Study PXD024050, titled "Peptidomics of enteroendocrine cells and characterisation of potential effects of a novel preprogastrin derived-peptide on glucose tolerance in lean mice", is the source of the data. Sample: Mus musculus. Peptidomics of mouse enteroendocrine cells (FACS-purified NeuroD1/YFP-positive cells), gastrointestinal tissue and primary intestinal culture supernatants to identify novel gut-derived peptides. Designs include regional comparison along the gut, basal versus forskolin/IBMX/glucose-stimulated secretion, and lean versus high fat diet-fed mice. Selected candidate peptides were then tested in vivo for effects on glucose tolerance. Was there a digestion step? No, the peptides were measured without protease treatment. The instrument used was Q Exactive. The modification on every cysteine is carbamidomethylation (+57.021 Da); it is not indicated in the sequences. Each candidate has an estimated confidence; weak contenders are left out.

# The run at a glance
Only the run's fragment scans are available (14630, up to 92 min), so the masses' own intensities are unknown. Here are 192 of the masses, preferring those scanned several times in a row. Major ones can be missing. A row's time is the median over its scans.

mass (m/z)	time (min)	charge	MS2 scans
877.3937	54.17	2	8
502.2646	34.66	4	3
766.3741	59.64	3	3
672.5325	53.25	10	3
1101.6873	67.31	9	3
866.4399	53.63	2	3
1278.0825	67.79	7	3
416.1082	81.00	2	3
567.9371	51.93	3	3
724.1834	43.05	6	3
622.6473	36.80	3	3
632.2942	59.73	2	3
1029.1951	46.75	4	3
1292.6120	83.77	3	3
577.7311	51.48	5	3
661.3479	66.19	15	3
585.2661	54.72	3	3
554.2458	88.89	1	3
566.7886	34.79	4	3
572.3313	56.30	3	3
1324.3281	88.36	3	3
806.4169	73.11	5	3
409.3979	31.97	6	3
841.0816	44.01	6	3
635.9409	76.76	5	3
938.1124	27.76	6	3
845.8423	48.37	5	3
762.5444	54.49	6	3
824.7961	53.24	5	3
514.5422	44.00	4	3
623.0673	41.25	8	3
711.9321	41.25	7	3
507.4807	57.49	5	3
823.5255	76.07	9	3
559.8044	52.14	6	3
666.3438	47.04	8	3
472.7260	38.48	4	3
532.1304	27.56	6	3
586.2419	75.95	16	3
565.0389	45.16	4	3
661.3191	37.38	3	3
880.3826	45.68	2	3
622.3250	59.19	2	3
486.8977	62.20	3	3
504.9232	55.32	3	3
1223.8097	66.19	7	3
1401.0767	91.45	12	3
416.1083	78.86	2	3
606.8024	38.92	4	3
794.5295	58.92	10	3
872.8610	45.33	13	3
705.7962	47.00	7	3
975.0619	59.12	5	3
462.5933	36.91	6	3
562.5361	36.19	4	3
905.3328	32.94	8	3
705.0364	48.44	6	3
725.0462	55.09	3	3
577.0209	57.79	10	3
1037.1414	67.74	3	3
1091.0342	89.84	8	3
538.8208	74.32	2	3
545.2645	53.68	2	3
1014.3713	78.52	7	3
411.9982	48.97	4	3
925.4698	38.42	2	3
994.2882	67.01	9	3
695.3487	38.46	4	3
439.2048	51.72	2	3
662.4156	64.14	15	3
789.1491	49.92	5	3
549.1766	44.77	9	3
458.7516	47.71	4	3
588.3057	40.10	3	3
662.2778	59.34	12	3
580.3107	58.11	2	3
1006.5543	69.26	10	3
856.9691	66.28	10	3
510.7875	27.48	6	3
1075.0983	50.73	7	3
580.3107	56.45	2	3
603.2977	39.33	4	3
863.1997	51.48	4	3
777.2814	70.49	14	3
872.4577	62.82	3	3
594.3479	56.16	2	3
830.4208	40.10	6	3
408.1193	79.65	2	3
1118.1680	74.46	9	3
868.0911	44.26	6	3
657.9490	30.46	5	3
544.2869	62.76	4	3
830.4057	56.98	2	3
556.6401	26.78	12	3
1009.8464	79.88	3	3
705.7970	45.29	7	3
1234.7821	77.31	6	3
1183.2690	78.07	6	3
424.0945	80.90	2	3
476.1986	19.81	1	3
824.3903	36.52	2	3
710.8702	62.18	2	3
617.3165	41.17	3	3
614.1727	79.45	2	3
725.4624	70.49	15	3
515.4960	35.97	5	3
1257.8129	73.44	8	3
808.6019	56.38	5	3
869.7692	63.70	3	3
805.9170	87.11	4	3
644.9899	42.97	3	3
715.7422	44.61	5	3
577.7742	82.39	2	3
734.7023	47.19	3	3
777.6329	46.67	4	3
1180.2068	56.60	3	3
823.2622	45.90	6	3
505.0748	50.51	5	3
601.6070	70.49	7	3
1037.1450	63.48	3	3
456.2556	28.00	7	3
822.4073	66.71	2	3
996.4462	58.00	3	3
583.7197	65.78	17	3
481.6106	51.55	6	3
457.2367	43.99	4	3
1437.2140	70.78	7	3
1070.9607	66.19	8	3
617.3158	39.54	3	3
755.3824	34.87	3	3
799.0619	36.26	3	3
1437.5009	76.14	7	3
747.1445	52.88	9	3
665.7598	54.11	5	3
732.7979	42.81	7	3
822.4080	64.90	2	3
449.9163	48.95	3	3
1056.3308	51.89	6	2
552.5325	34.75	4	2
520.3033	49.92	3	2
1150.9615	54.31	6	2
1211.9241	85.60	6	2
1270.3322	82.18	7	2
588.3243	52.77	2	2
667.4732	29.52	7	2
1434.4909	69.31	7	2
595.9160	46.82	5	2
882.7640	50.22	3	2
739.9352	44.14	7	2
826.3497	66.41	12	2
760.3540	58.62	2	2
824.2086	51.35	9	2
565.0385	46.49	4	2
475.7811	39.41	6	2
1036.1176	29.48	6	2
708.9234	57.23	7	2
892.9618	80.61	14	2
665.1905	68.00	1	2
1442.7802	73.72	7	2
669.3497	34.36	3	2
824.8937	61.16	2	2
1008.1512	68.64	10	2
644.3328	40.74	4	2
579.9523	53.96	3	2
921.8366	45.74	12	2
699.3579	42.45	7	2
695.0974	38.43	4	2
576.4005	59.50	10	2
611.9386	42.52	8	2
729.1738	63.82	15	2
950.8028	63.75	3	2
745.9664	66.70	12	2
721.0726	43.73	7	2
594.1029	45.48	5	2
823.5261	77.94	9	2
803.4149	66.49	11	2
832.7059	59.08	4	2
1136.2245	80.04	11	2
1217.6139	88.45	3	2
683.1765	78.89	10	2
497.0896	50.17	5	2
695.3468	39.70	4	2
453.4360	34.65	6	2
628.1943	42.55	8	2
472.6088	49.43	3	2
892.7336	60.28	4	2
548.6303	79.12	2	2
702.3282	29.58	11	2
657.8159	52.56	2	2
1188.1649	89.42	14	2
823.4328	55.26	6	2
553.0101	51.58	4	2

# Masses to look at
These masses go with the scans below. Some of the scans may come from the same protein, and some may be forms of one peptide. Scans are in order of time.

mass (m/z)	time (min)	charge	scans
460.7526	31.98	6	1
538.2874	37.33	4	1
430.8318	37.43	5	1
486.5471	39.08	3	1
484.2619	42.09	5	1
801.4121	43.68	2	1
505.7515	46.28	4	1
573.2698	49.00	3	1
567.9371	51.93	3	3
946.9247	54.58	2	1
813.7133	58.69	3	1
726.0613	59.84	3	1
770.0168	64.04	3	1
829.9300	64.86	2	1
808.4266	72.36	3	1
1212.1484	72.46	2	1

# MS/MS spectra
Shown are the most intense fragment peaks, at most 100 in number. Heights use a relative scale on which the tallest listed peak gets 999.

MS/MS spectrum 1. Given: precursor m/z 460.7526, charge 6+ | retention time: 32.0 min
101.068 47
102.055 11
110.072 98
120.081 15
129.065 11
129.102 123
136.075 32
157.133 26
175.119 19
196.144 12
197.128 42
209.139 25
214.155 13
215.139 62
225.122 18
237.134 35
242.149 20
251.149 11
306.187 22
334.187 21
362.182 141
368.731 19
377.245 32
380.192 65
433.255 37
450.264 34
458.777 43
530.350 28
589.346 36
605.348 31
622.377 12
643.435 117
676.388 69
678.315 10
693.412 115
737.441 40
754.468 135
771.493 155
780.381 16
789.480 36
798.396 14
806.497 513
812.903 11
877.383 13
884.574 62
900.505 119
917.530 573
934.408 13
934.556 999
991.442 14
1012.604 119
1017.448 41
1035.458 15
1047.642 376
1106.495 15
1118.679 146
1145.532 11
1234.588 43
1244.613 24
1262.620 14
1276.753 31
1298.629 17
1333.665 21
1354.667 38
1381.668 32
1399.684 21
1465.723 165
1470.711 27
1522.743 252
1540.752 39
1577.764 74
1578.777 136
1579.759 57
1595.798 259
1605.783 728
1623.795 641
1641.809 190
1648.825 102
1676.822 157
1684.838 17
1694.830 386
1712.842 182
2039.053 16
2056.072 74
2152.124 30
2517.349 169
Peptide call: ELHVKPGGQHREDGTALQLAKRRY - 90%
From: Desmoglein-3 (Dsg3, O35902)
Fragment annotation:
- y4, 622.377
- y5, 693.412
- y6, 806.497
- y7, 934.556
- y8, 1047.642
- y9, 1118.679
- y11, 1276.753
- y18, 2056.072
- y22, 2517.349
- b3, 380.192
- b14, 1540.752
- b15, 1641.809
- b16, 1712.842
- y4-NH3, 605.348
- y5-NH3, 676.388
- y7-NH3, 917.530
- y18-NH3, 2039.053
- b2-H2O, 225.122
- b3-H2O, 362.182
- b5-H2O, 589.346
- b13-H2O, 1465.723
- b14-H2O, 1522.743
- b15-H2O, 1623.795
- b16-H2O, 1694.830
- a1, 102.055
- a2, 215.139
- a16, 1684.838
- int(HV-CO), 209.139
- int(LQ-CO), 214.155
- int(HV), 237.134
- int(LQ), 242.149
- int(LH), 251.149
- immonium H, 110.072
- immonium Y, 136.075

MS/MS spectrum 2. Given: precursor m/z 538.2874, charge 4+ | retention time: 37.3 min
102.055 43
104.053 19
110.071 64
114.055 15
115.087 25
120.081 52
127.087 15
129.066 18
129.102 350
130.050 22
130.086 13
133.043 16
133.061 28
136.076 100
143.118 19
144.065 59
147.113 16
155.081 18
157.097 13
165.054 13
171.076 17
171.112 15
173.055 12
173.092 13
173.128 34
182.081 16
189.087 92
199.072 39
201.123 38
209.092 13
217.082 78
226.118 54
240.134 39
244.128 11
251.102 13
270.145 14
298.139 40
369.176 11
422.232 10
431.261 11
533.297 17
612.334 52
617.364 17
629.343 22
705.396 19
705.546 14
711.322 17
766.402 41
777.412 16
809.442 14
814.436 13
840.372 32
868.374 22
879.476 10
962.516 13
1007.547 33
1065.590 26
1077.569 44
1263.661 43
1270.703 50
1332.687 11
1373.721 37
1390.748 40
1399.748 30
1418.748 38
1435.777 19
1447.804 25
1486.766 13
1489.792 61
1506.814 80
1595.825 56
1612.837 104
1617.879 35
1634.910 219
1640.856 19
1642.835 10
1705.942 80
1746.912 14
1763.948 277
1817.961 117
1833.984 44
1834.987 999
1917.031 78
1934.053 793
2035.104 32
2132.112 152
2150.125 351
Peptide call: DTVAEKALQEYRRKSRAE - 90%
From: Clusterin (Clu, Q06890)
Fragment annotation:
- y8, 1065.590
- y8 2+, 533.297
- y11, 1435.777
- y12, 1506.814
- y13, 1634.910
- y14, 1763.948
- y15, 1834.987
- y15 3+, 612.334
- y16, 1934.053
- y17, 2035.104
- b2, 217.082
- y1-H2O, 130.050
- y11-NH3, 1418.748
- y12-NH3, 1489.792
- y13-NH3, 1617.879
- y13-NH3 2+, 809.442
- y14-NH3, 1746.912
- y15-NH3, 1817.961
- y16-NH3, 1917.031
- b2-H2O, 199.072
- b3-H2O, 298.139
- b4-H2O, 369.176
- b15-H2O 2+, 879.476
- a2, 189.087
- precursor, 2150.125
- int(VA-CO), 143.118
- int(VA), 171.112
- int(TV-CO), 173.128
- int(TV), 201.123
- immonium E, 102.055
- immonium Y, 136.076

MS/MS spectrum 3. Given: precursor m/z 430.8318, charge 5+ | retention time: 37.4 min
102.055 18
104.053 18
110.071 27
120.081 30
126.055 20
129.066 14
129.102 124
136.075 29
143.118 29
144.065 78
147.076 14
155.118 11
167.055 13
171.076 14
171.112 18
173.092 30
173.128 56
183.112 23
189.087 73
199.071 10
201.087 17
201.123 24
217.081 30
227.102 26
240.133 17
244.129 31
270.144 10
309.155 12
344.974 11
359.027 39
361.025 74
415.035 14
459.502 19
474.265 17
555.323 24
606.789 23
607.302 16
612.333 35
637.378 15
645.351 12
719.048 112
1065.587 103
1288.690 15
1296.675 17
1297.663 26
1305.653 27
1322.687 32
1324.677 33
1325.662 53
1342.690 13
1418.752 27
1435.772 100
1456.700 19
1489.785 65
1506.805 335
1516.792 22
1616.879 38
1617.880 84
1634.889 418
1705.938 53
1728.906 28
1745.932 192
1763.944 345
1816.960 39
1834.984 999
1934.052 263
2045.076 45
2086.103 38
Same neutral mass as scan 2, in a different charge state and at about the same time. The peaks in common include scan 2's y8, y11, y12, y13, y14, y15, y15 3+ and y16.
Peptide call: DTVAEKALQEYRRKSRAE - 90%
From: Clusterin (Clu, Q06890)
Fragment annotation:
- y8, 1065.587
- y10, 1322.687
- y11, 1435.772
- y12, 1506.805
- y13, 1634.889
- y14, 1763.944
- y15, 1834.984
- y15 3+, 612.333
- y16, 1934.052
- y16 3+, 645.351
- b2, 217.081
- y2-H2O, 201.087
- y10-NH3, 1305.653
- y11-NH3, 1418.752
- y12-NH3, 1489.785
- y13-H2O, 1616.879
- y13-NH3, 1617.880
- y14-H2O, 1745.932
- y15-H2O, 1816.960
- b2-H2O, 199.071
- a2, 189.087
- int(VA-CO), 143.118
- int(VA), 171.112
- int(TV-CO), 173.128
- int(TV-H2O), 183.112
- int(TV), 201.123
- immonium E, 102.055
- immonium Y, 136.075

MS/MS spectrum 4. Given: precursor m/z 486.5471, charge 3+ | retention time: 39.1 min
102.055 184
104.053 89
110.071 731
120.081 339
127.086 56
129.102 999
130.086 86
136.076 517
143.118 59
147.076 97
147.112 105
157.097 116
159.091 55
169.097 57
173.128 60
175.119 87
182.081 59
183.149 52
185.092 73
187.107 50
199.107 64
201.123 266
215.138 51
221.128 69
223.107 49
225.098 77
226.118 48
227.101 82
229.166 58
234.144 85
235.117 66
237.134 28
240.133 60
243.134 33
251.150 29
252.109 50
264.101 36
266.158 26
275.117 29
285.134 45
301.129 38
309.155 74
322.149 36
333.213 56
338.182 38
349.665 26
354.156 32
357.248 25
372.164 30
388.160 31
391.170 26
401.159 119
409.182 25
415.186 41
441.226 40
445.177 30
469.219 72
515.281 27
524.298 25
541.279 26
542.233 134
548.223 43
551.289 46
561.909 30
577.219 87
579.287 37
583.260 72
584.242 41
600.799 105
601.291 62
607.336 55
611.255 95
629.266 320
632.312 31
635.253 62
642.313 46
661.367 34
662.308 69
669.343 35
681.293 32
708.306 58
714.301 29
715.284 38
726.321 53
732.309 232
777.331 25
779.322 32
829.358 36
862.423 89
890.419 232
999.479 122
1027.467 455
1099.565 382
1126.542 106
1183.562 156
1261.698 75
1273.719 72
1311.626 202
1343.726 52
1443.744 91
Peptide call: SPSHYGPPSFHNM - 99%
From: Clusterin (Clu, Q06890)
Fragment annotation:
- y2, 264.101
- y3, 401.159
- y4, 548.223
- y5, 635.253
- y6, 732.309
- y7, 829.358
- y7 2+, 415.186
- b2, 185.092
- b4, 409.182
- b6, 629.266
- b7, 726.321
- y6-H2O, 714.301
- y6-NH3, 715.284
- b4-H2O, 391.170
- b6-H2O, 611.255
- b7-H2O, 708.306
- a2, 157.097
- int(PSH), 322.149
- int(SFH-H2O), 354.156
- int(SFH), 372.164
- int(SHY), 388.160
- int(PSFH), 469.219
- int(PSHYG), 542.233
- int(PSFHN), 583.260
- immonium M, 104.053
- immonium H, 110.071
- immonium F, 120.081
- immonium Y, 136.076

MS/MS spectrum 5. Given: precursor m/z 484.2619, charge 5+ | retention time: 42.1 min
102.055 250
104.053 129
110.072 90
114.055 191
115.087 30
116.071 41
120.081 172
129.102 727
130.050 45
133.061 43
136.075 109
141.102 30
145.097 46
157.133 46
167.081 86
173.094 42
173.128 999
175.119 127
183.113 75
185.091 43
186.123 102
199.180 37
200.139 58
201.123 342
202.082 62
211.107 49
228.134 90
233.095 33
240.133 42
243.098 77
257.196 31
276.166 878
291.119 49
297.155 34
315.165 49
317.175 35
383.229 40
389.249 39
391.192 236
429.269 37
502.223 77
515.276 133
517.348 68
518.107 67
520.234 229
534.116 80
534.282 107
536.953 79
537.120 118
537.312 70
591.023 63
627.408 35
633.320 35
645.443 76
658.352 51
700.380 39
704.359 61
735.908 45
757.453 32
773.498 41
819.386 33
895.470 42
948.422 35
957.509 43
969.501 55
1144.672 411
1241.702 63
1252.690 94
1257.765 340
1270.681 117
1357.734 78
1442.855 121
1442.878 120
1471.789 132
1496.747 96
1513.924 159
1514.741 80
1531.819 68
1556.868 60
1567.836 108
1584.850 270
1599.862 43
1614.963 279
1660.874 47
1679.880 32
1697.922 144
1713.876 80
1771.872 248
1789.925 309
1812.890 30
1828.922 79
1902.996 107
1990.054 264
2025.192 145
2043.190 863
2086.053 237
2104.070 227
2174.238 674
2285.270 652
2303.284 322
Peptide call: SLLNSLEEAKKKKEDALEDTR - 99%
From: Clusterin (Clu, Q06890)
Fragment annotation:
- y1, 175.119
- y2, 276.166
- y3, 391.192
- y4, 520.234
- y5, 633.320
- y6, 704.359
- y7, 819.386
- y8, 948.422
- y13, 1531.819
- y14, 1660.874
- y15, 1789.925
- y15 2+, 895.470
- y16, 1902.996
- y17, 1990.054
- y18, 2104.070
- b2, 201.123
- b5, 515.276
- y4-H2O, 502.223
- y11-NH3 2+, 658.352
- y18-H2O, 2086.053
- b2-H2O, 183.113
- b10-H2O 2+, 534.282
- a2, 173.128
- int(LNS-H2O), 297.155
- int(LNS), 315.165
- immonium E, 102.055

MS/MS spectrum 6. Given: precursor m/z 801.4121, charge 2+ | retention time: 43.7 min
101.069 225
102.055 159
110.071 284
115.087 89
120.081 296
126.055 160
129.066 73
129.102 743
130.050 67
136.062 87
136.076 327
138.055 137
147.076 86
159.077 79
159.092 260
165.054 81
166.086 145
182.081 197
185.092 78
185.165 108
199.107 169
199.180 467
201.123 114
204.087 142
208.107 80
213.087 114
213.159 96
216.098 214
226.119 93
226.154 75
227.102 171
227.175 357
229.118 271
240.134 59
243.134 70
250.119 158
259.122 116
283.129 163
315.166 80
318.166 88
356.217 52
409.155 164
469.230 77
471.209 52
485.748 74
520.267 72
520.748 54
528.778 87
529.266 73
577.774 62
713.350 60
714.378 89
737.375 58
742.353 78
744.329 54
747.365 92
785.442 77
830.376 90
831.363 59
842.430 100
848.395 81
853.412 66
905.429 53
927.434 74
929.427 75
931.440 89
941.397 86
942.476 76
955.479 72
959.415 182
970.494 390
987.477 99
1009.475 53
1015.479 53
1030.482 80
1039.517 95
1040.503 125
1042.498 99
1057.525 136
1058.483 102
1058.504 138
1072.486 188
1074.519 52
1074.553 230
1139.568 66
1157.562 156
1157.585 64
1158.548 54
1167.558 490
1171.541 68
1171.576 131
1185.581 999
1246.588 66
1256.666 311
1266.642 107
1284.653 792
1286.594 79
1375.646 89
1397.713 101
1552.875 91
Peptide call: LLESDRQQSQVLDA - 99%
From: Clusterin (Clu, Q06890)
Fragment annotation:
- y3, 318.166
- y11, 1246.588
- y12, 1375.646
- b2, 227.175
- b3, 356.217
- b6, 714.378
- b7, 842.430
- b8, 970.494
- b8 2+, 485.748
- b9, 1057.525
- b9 2+, 529.266
- b10, 1185.581
- b11, 1284.653
- b9-H2O, 1039.517
- b9-NH3, 1040.503
- b9-H2O 2+, 520.267
- b9-NH3 2+, 520.748
- b11-H2O, 1266.642
- a2, 199.180
- a10, 1157.585
- int(SQV), 315.166
- immonium E, 102.055

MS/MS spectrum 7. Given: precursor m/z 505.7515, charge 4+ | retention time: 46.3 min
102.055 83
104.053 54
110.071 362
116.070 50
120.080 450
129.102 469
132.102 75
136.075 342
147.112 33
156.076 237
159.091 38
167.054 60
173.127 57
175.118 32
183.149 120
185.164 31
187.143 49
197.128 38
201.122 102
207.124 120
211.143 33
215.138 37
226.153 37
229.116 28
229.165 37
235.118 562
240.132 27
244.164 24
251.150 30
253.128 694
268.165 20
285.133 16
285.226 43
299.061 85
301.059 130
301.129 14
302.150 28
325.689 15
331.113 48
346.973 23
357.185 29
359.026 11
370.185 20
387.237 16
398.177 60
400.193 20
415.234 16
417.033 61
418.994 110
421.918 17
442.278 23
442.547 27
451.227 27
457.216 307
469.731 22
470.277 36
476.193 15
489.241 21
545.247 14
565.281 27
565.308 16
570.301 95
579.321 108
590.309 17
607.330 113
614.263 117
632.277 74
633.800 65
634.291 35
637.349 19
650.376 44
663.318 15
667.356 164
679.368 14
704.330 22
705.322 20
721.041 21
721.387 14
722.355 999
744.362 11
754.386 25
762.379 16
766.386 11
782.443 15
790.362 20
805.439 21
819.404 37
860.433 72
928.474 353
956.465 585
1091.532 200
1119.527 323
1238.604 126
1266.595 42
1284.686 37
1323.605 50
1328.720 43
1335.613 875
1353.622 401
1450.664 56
Peptide call: ARELHDPHYFSPIGFPH - 99%
From: Clusterin (Clu, Q06890)
Fragment annotation:
- y1, 156.076
- y2, 253.128
- y3, 400.193
- y4, 457.216
- y4 2+, 229.116
- y5, 570.301
- y6, 667.356
- y7, 754.386
- y8 2+, 451.227
- b3, 357.185
- b4, 470.277
- b5, 607.330
- b6, 722.355
- b7, 819.404
- b8, 956.465
- b9, 1119.527
- b10, 1266.595
- b10 2+, 633.800
- b11, 1353.622
- b12, 1450.664
- y2-H2O, 235.118
- b5-NH3, 590.309
- b6-H2O, 704.330
- b6-NH3, 705.322
- b8-H2O 2+, 469.731
- b11-H2O, 1335.613
- a4, 442.278
- a8, 928.474
- a9, 1091.532
- a10, 1238.604
- int(PI-CO), 183.149
- int(PI), 211.143
- int(LH), 251.150
- int(PIG), 268.165
- int(HY), 301.129
- int(GFP), 302.150
- int(PHY), 398.177
- int(PIGF), 415.234
- int(PHYF), 545.247
- int(PHYFS), 632.277
- immonium E, 102.055
- immonium H, 110.071
- immonium F, 120.080
- immonium Y, 136.075

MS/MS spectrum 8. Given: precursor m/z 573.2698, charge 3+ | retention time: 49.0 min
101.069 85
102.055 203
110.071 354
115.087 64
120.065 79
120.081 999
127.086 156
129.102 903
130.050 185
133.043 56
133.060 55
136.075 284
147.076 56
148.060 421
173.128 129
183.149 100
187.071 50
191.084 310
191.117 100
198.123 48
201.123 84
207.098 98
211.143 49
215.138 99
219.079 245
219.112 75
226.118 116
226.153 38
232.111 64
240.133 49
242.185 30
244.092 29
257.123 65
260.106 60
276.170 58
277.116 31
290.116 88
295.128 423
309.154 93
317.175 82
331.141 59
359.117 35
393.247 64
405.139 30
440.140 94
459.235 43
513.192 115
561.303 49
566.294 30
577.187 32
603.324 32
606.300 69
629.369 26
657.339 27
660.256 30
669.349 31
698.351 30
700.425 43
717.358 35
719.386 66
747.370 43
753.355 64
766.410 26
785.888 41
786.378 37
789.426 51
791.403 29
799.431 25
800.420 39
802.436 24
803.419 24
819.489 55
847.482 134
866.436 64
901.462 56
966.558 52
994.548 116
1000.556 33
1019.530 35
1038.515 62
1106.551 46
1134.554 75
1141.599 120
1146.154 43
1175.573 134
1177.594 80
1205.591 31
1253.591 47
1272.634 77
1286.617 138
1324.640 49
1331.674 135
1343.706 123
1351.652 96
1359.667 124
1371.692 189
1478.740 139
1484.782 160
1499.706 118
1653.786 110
Peptide call: M(+15.99)AADGDFKIKCVAFE - 99%
From: Galectin-1 (Lgals1, P16045)
Fragment annotation:
- y1, 148.060
- y2, 295.128
- y6, 753.355
- y7, 866.436
- y8, 994.548
- y9, 1141.599
- y11 2+, 657.339
- y13, 1499.706
- b2, 219.079
- b3, 290.116
- b4, 405.139
- b6, 577.187
- b14 2+, 785.888
- y1-H2O, 130.050
- y2-H2O, 277.116
- b3-CH4SO, 226.118
- b6-CH4SO, 513.192
- b7-CH4SO, 660.256
- b13-CH4SO, 1359.667
- a2, 191.084
- int(ADG), 244.092
- int(CVA), 331.141
- int(ADGD), 359.117
- int(KCVA), 459.235
- immonium E, 102.055
- immonium F, 120.081
- immonium C(cam), 133.043

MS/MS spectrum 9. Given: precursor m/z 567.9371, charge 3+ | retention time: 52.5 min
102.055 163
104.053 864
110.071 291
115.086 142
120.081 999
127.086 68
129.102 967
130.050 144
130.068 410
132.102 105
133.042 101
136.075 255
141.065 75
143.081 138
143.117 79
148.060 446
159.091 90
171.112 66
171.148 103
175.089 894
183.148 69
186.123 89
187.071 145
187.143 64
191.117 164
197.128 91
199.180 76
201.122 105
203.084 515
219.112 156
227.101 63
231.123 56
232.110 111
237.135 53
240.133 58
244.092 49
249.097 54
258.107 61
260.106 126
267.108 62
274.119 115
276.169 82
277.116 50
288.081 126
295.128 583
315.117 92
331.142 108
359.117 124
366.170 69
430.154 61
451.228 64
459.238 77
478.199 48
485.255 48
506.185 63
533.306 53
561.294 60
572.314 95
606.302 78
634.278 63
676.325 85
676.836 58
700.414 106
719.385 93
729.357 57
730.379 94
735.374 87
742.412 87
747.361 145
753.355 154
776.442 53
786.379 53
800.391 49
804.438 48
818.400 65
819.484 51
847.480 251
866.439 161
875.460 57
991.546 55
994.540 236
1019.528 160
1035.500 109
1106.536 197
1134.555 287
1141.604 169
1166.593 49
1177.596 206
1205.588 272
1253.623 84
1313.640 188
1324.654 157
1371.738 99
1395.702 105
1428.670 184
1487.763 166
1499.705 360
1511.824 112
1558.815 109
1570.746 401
Compared with scan 8, this peptide measures about 16.00 Da lighter. Shared peaks include scan 8's y1, y2, y6, y7, y8, y9 and y13. Moved by the same mass: scan 8's b2 to 203.084, b3 to 274.119.
Peptide call: MAADGDFKIKCVAFE - 99%
From: Galectin-1 (Lgals1, P16045)
Fragment annotation:
- y1, 148.060
- y2, 295.128
- y3, 366.170
- y6, 753.355
- y7, 866.439
- y8, 994.540
- y9, 1141.604
- y11, 1313.640
- y12, 1428.670
- y13, 1499.705
- y14, 1570.746
- b2, 203.084
- b3, 274.119
- y1-H2O, 130.050
- y2-H2O, 277.116
- a2, 175.089
- int(AA-CO), 115.086
- int(AA), 143.081
- int(VA-CO), 143.117
- int(VA), 171.112
- int(AD), 187.071
- int(AF-CO), 191.117
- int(AF), 219.112
- int(CV-CO), 232.110
- int(ADG), 244.092
- int(AAD), 258.107
- int(CV), 260.106
- int(FK), 276.169
- int(DGD), 288.081
- int(CVA), 331.142
- int(ADGD), 359.117
- int(KCVA), 459.238
- immonium E, 102.055
- immonium M, 104.053
- immonium F, 120.081
- immonium C(cam), 133.042

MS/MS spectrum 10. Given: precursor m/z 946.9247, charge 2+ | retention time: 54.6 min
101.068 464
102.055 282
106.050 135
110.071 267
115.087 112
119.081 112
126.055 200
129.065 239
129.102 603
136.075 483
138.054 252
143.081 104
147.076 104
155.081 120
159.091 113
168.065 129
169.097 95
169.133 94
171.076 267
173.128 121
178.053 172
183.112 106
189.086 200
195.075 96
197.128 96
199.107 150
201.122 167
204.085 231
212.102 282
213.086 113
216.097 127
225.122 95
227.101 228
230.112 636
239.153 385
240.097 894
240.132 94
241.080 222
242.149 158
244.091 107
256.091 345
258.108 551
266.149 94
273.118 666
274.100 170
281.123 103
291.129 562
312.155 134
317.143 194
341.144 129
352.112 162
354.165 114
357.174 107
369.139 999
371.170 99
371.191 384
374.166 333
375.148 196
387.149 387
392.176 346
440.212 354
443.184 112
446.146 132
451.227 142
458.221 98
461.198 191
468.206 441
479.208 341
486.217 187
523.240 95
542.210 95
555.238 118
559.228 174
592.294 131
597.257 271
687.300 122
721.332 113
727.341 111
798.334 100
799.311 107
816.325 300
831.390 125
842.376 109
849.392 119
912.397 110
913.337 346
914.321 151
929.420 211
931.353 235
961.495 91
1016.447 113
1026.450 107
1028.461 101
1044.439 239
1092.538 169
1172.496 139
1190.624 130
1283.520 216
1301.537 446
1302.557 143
Peptide call: EQEVSDNELQELSTQGS - 99%
From: Clusterin (Clu, Q06890)
Fragment annotation:
- y1, 106.050
- y3, 291.129
- y4, 392.176
- y5, 479.208
- y6, 592.294
- y7, 721.332
- y8, 849.392
- b2, 258.108
- b3, 387.149
- b4, 486.217
- b8, 931.353
- b9, 1044.439
- b10, 1172.496
- b11, 1301.537
- y3-H2O, 273.118
- y3-NH3, 274.100
- y4-H2O, 374.166
- y4-NH3, 375.148
- y5-H2O, 461.198
- b2-H2O, 240.097
- b2-NH3, 241.080
- b3-H2O, 369.139
- b4-H2O, 468.206
- b5-H2O, 555.238
- a1, 102.055
- a2, 230.112
- a4, 458.221
- a9, 1016.447
- int(ST-H2O), 171.076
- int(LS-CO), 173.128
- int(LS-H2O), 183.112
- int(ST), 189.086
- int(LS), 201.122
- int(NE-CO), 216.097
- int(LQ), 242.149
- int(NE), 244.091
- int(STQ), 317.143
- int(QEV), 357.174
- int(ELQ), 371.191

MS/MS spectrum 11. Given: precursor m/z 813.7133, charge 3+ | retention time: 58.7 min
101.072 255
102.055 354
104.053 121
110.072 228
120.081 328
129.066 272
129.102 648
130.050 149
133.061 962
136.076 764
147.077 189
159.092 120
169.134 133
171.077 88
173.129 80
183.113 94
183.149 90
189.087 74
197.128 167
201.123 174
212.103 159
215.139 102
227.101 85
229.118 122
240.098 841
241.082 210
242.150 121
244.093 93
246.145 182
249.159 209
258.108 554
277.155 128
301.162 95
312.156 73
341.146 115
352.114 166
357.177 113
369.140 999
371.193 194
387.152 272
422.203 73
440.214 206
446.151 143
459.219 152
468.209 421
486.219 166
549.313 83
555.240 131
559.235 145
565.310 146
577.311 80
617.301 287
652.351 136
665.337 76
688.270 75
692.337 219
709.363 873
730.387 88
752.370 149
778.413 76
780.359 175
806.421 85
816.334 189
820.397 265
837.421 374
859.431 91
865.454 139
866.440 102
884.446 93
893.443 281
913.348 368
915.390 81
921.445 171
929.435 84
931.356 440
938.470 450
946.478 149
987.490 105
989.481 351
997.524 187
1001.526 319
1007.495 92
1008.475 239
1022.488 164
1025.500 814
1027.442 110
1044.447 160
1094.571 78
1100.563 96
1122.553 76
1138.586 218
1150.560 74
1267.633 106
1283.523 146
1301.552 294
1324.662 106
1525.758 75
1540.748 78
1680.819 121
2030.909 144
Compared with scan 10, the neutral mass is about 546.28 Da heavier. Recurring here: that scan's b2, b3, b4, b8, b9 and b11. Shifted by that mass: scan 10's y3 to 837.421 (y7 here), y4 to 938.470 (y8 here), y5 to 1025.500 (y9 here), y6 to 1138.586 (y10 here), y7 to 1267.633 (y11 here).
Peptide call: EQEVSDNELQELSTQGSRYIN - 99%
From: Clusterin (Clu, Q06890)
Fragment annotation:
- y1, 133.061
- y2, 246.145
- y4, 565.310
- y6, 709.363
- y7, 837.421
- y8, 938.470
- y9, 1025.500
- y10, 1138.586
- y11, 1267.633
- b2, 258.108
- b3, 387.152
- b4, 486.219
- b8, 931.356
- b9, 1044.447
- b11, 1301.552
- b18, 2030.909
- y2-NH3, 229.118
- y6-NH3, 692.337
- y7-NH3, 820.397
- y8-NH3, 921.445
- y9-H2O, 1007.495
- y9-NH3, 1008.475
- b2-H2O, 240.098
- b2-NH3, 241.082
- b3-H2O, 369.140
- b4-H2O, 468.209
- b5-H2O, 555.240
- b8-H2O, 913.348
- a1, 102.055
- int(ST-H2O), 171.077
- int(LS-CO), 173.129
- int(LS-H2O), 183.113
- int(ST), 189.087
- int(LS), 201.123
- int(LQ), 242.150
- int(NE), 244.093
- int(YI-CO), 249.159
- int(YI), 277.155
- int(GSR), 301.162
- int(QEV), 357.177
- int(ELQ), 371.193
- int(SDNE), 446.151
- immonium Q, 101.072
- immonium Y, 136.076

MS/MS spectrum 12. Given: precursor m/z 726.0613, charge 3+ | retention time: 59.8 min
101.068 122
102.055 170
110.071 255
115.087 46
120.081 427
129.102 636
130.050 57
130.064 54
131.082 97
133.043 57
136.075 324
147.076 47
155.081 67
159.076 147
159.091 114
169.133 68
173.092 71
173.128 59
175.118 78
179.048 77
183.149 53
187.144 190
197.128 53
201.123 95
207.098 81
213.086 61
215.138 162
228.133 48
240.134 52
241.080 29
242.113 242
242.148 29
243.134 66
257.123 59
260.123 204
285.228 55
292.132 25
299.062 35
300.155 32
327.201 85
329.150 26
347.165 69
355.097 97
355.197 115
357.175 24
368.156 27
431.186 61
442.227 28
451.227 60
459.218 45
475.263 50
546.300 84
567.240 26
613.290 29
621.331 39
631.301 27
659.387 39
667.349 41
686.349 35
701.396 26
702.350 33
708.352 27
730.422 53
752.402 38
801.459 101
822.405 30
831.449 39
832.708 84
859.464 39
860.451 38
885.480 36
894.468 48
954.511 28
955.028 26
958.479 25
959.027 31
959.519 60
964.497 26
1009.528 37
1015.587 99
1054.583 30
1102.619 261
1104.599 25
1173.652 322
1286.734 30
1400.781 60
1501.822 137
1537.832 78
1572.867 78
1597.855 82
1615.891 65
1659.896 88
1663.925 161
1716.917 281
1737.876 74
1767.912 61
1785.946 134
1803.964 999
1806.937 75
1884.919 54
Peptide call: SATISGSATNLASLTAALAKGDR - 90%
From: Kinesin family member 13B (Kif13b, A0A286YCV9)
Fragment annotation:
- y1, 175.118
- y3, 347.165
- y4, 475.263
- y5, 546.300
- y6, 659.387
- y7, 730.422
- y8, 801.459
- y10, 1015.587
- y11, 1102.619
- y12, 1173.652
- y13, 1286.734
- y14, 1400.781
- y15, 1501.822
- y16, 1572.867
- y17, 1659.896
- y18, 1716.917
- y19, 1803.964
- y20 2+, 959.027
- y21 2+, 1009.528
- b2, 159.076
- b3, 260.123
- y3-H2O, 329.150
- y9-NH3, 885.480
- y19-H2O, 1785.946
- b3-H2O, 242.113
- b4-H2O, 355.197
- b5-H2O, 442.227
- a2, 131.082
- int(AT-H2O), 155.081
- int(AT), 173.092
- int(IS-CO), 173.128
- int(TI-CO), 187.144
- int(TI-H2O), 197.128
- int(IS), 201.123
- int(TI), 215.138
- int(NL), 228.133
- int(AALA), 327.201

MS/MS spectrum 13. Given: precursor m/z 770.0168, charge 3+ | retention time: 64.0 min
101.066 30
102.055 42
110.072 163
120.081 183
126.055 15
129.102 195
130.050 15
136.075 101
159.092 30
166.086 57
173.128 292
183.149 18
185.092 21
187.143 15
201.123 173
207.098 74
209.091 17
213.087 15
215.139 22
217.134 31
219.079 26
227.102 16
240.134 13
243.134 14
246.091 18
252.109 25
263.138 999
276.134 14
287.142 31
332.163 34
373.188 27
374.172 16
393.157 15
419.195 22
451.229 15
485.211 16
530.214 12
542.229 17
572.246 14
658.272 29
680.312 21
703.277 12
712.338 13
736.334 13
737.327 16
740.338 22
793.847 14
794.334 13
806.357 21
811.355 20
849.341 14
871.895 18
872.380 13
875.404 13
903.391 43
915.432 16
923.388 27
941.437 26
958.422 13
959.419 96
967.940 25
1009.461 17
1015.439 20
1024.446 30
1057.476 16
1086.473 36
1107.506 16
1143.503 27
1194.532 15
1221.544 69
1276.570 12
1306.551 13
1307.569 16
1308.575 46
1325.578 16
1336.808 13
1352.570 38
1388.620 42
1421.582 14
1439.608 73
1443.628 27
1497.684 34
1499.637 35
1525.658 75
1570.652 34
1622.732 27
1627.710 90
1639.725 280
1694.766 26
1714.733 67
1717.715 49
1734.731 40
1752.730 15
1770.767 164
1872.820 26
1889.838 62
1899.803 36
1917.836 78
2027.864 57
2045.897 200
Peptide call: SLMSPSHYGPPSFHNMFQPF - 98%
From: Clusterin (Clu, Q06890)
Fragment annotation:
- y1, 166.086
- y2, 263.138
- y16, 1889.838
- b2, 201.123
- b3, 332.163
- b4, 419.195
- b7, 740.338
- b10, 1057.476
- b13, 1388.620
- b15, 1639.725
- b16, 1770.767
- b17, 1917.836
- b17 2+, 959.419
- b18, 2045.897
- y3-H2O, 373.188
- y3-NH3, 374.172
- y16-NH3, 1872.820
- b15-H2O 2+, 811.355
- a2, 173.128
- a7, 712.338
- int(SP), 185.092
- int(MS), 219.079
- int(NM), 246.091
- int(HN), 252.109
- int(FQ), 276.134
- int(NMF), 393.157
- int(PSHY), 485.211
- int(FHNM), 530.214
- int(PPSFHN), 680.312
- immonium H, 110.072
- immonium F, 120.081
- immonium Y, 136.075

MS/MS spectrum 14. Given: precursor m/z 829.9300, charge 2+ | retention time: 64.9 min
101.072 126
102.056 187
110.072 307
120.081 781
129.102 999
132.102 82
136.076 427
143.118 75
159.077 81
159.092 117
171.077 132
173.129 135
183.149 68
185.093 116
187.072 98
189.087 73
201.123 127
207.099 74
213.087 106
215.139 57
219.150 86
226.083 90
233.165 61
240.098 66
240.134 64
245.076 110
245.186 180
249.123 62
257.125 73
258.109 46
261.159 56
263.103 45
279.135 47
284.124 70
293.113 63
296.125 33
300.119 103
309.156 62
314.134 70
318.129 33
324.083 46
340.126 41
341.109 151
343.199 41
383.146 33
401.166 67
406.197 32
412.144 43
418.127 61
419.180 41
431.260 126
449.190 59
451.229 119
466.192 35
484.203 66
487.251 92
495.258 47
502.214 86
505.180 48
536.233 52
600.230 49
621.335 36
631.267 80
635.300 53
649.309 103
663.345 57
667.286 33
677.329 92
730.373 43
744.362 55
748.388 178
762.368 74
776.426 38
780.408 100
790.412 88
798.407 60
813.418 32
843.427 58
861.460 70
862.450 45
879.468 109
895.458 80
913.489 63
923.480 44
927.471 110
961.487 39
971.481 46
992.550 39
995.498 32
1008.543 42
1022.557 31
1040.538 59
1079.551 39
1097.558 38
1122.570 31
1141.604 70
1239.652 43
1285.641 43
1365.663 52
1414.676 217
Peptide call: STETTFLVDKYEIL - 99%
From: Coatomer subunit delta (Arcn1, Q5XJY5)
Fragment annotation:
- y1, 132.102
- y2, 245.186
- y6, 780.408
- y7, 879.468
- y8, 992.550
- b2, 189.087
- b3, 318.129
- b4, 419.180
- b6, 667.286
- b10, 1122.570
- b11, 1285.641
- b12, 1414.676
- y7-H2O, 861.460
- y7-NH3, 862.450
- b2-H2O, 171.077
- b3-H2O, 300.119
- b4-H2O, 401.166
- b5-H2O, 502.214
- b7-H2O, 762.368
- int(VDK), 343.199
- int(YEI), 406.197
- int(DKYE), 536.233
- immonium E, 102.056
- immonium F, 120.081
- immonium Y, 136.076

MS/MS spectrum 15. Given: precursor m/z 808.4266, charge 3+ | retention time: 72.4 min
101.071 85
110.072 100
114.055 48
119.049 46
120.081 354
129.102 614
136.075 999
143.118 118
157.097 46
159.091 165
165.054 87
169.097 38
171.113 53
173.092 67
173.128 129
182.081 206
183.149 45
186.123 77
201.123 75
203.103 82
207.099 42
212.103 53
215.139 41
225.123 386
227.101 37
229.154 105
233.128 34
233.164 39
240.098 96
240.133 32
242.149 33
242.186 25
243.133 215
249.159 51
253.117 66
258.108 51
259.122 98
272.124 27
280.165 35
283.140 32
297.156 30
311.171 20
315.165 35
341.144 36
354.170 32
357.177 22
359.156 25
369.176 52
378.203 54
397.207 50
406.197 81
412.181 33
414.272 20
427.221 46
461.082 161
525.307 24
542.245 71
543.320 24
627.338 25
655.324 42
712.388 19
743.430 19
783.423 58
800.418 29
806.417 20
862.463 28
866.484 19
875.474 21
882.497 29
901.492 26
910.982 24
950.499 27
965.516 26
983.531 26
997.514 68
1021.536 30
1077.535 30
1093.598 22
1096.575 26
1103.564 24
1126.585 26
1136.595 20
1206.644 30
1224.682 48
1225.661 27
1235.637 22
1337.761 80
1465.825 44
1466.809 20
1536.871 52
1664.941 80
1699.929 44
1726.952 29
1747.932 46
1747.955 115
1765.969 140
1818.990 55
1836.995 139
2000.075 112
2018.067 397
Peptide call: (+42.01)-SLYPSLEDLKVDKVIQAQTAY - 90%
From: Syntenin-1 (Sdcbp, O08992)
Fragment annotation:
- y1, 182.081
- y2, 253.117
- y3, 354.170
- y10, 1136.595
- y18, 2018.067
- b2, 243.133
- b3, 406.197
- y8-H2O, 875.474
- y18-H2O, 2000.075
- b2-H2O, 225.123
- a2, 215.139
- a3, 378.203
- int(PSLE), 427.221
- int(PSLED), 542.245
- int(PSLEDL), 655.324
- immonium Q, 101.071
- immonium Y, 136.075

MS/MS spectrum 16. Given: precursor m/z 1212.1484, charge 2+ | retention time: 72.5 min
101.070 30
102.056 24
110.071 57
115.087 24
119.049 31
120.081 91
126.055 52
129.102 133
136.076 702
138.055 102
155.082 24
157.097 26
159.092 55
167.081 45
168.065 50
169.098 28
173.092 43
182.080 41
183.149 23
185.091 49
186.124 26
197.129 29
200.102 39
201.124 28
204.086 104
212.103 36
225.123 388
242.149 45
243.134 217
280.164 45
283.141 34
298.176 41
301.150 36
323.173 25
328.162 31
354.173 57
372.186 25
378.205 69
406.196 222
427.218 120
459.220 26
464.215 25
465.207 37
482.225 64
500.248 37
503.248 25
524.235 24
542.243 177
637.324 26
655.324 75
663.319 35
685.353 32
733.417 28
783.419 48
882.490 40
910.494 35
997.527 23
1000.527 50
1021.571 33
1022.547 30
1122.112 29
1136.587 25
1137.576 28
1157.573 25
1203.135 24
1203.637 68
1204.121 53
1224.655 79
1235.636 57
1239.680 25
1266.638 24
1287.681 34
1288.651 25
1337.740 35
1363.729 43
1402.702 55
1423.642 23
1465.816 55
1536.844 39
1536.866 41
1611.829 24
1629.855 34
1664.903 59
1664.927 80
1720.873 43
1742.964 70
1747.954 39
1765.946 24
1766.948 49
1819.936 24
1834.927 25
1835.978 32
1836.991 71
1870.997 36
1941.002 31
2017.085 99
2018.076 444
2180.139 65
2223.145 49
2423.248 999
Same neutral mass as scan 15, in a different charge state and at about the same time. The peaks in common include scan 15's b2, b3, y1, y3, y10 and y18.
Peptide call: (+42.01)-SLYPSLEDLKVDKVIQAQTAY - 90%
From: Syntenin-1 (Sdcbp, O08992)
Fragment annotation:
- y1, 182.080
- y3, 354.173
- y4, 482.225
- y9, 1021.571
- y10, 1136.587
- y18, 2018.076
- b2, 243.134
- b3, 406.196
- b4, 503.248
- b11, 1287.681
- b12, 1402.702
- b14, 1629.855
- b15, 1742.964
- b16, 1870.997
- y4-H2O, 464.215
- y4-NH3, 465.207
- y6-H2O, 663.319
- y18-H2O 2+, 1000.527
- b2-H2O, 225.123
- b6-H2O, 685.353
- a1, 102.056
- a3, 378.205
- precursor-H2O 2+, 1203.135
- precursor-NH3 2+, 1203.637
- int(PSL-H2O), 280.164
- int(AQT-H2O), 283.141
- int(PSL), 298.176
- int(AQT), 301.150
- int(QAQ), 328.162
- int(AQTA), 372.186
- int(PSLE), 427.218
- int(PSLED), 542.243
- int(PSLEDL), 655.324
- immonium Q, 101.070
- immonium Y, 136.076

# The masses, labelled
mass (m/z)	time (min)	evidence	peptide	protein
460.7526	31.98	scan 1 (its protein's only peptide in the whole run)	ELHVKPGGQHREDGTALQLAKRRY	Dsg3 (rests on one peptide)
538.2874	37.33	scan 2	DTVAEKALQEYRRKSRAE	Clu
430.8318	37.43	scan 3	DTVAEKALQEYRRKSRAE	Clu
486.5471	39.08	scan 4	SPSHYGPPSFHNM	Clu
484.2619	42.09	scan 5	SLLNSLEEAKKKKEDALEDTR	Clu
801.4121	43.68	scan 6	LLESDRQQSQVLDA	Clu
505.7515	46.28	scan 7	ARELHDPHYFSPIGFPH	Clu
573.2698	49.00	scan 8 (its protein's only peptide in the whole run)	M(+15.99)AADGDFKIKCVAFE	Lgals1 (rests on one peptide)
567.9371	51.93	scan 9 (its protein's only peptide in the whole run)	MAADGDFKIKCVAFE	Lgals1 (rests on one peptide)
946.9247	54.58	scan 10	EQEVSDNELQELSTQGS	Clu
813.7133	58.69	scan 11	EQEVSDNELQELSTQGSRYIN	Clu
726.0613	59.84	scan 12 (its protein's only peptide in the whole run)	SATISGSATNLASLTAALAKGDR	Kif13b (rests on one peptide)
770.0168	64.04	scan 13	SLMSPSHYGPPSFHNMFQPF	Clu
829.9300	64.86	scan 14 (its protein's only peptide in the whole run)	STETTFLVDKYEIL	Arcn1 (rests on one peptide)
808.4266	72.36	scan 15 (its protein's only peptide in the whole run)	(+42.01)-SLYPSLEDLKVDKVIQAQTAY	Sdcbp (rests on one peptide)
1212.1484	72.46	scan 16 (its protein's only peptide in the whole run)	(+42.01)-SLYPSLEDLKVDKVIQAQTAY	Sdcbp (rests on one peptide)

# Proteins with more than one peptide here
- Scans 2, 3, 4, 5, 6, 7, 10, 11 and 13: 8 peptides of Clusterin (Clu, Q06890). These scans cover residues 22-42, 68-88, 161-174, 196-212, 227-246 and 431-448 of its 448 residues.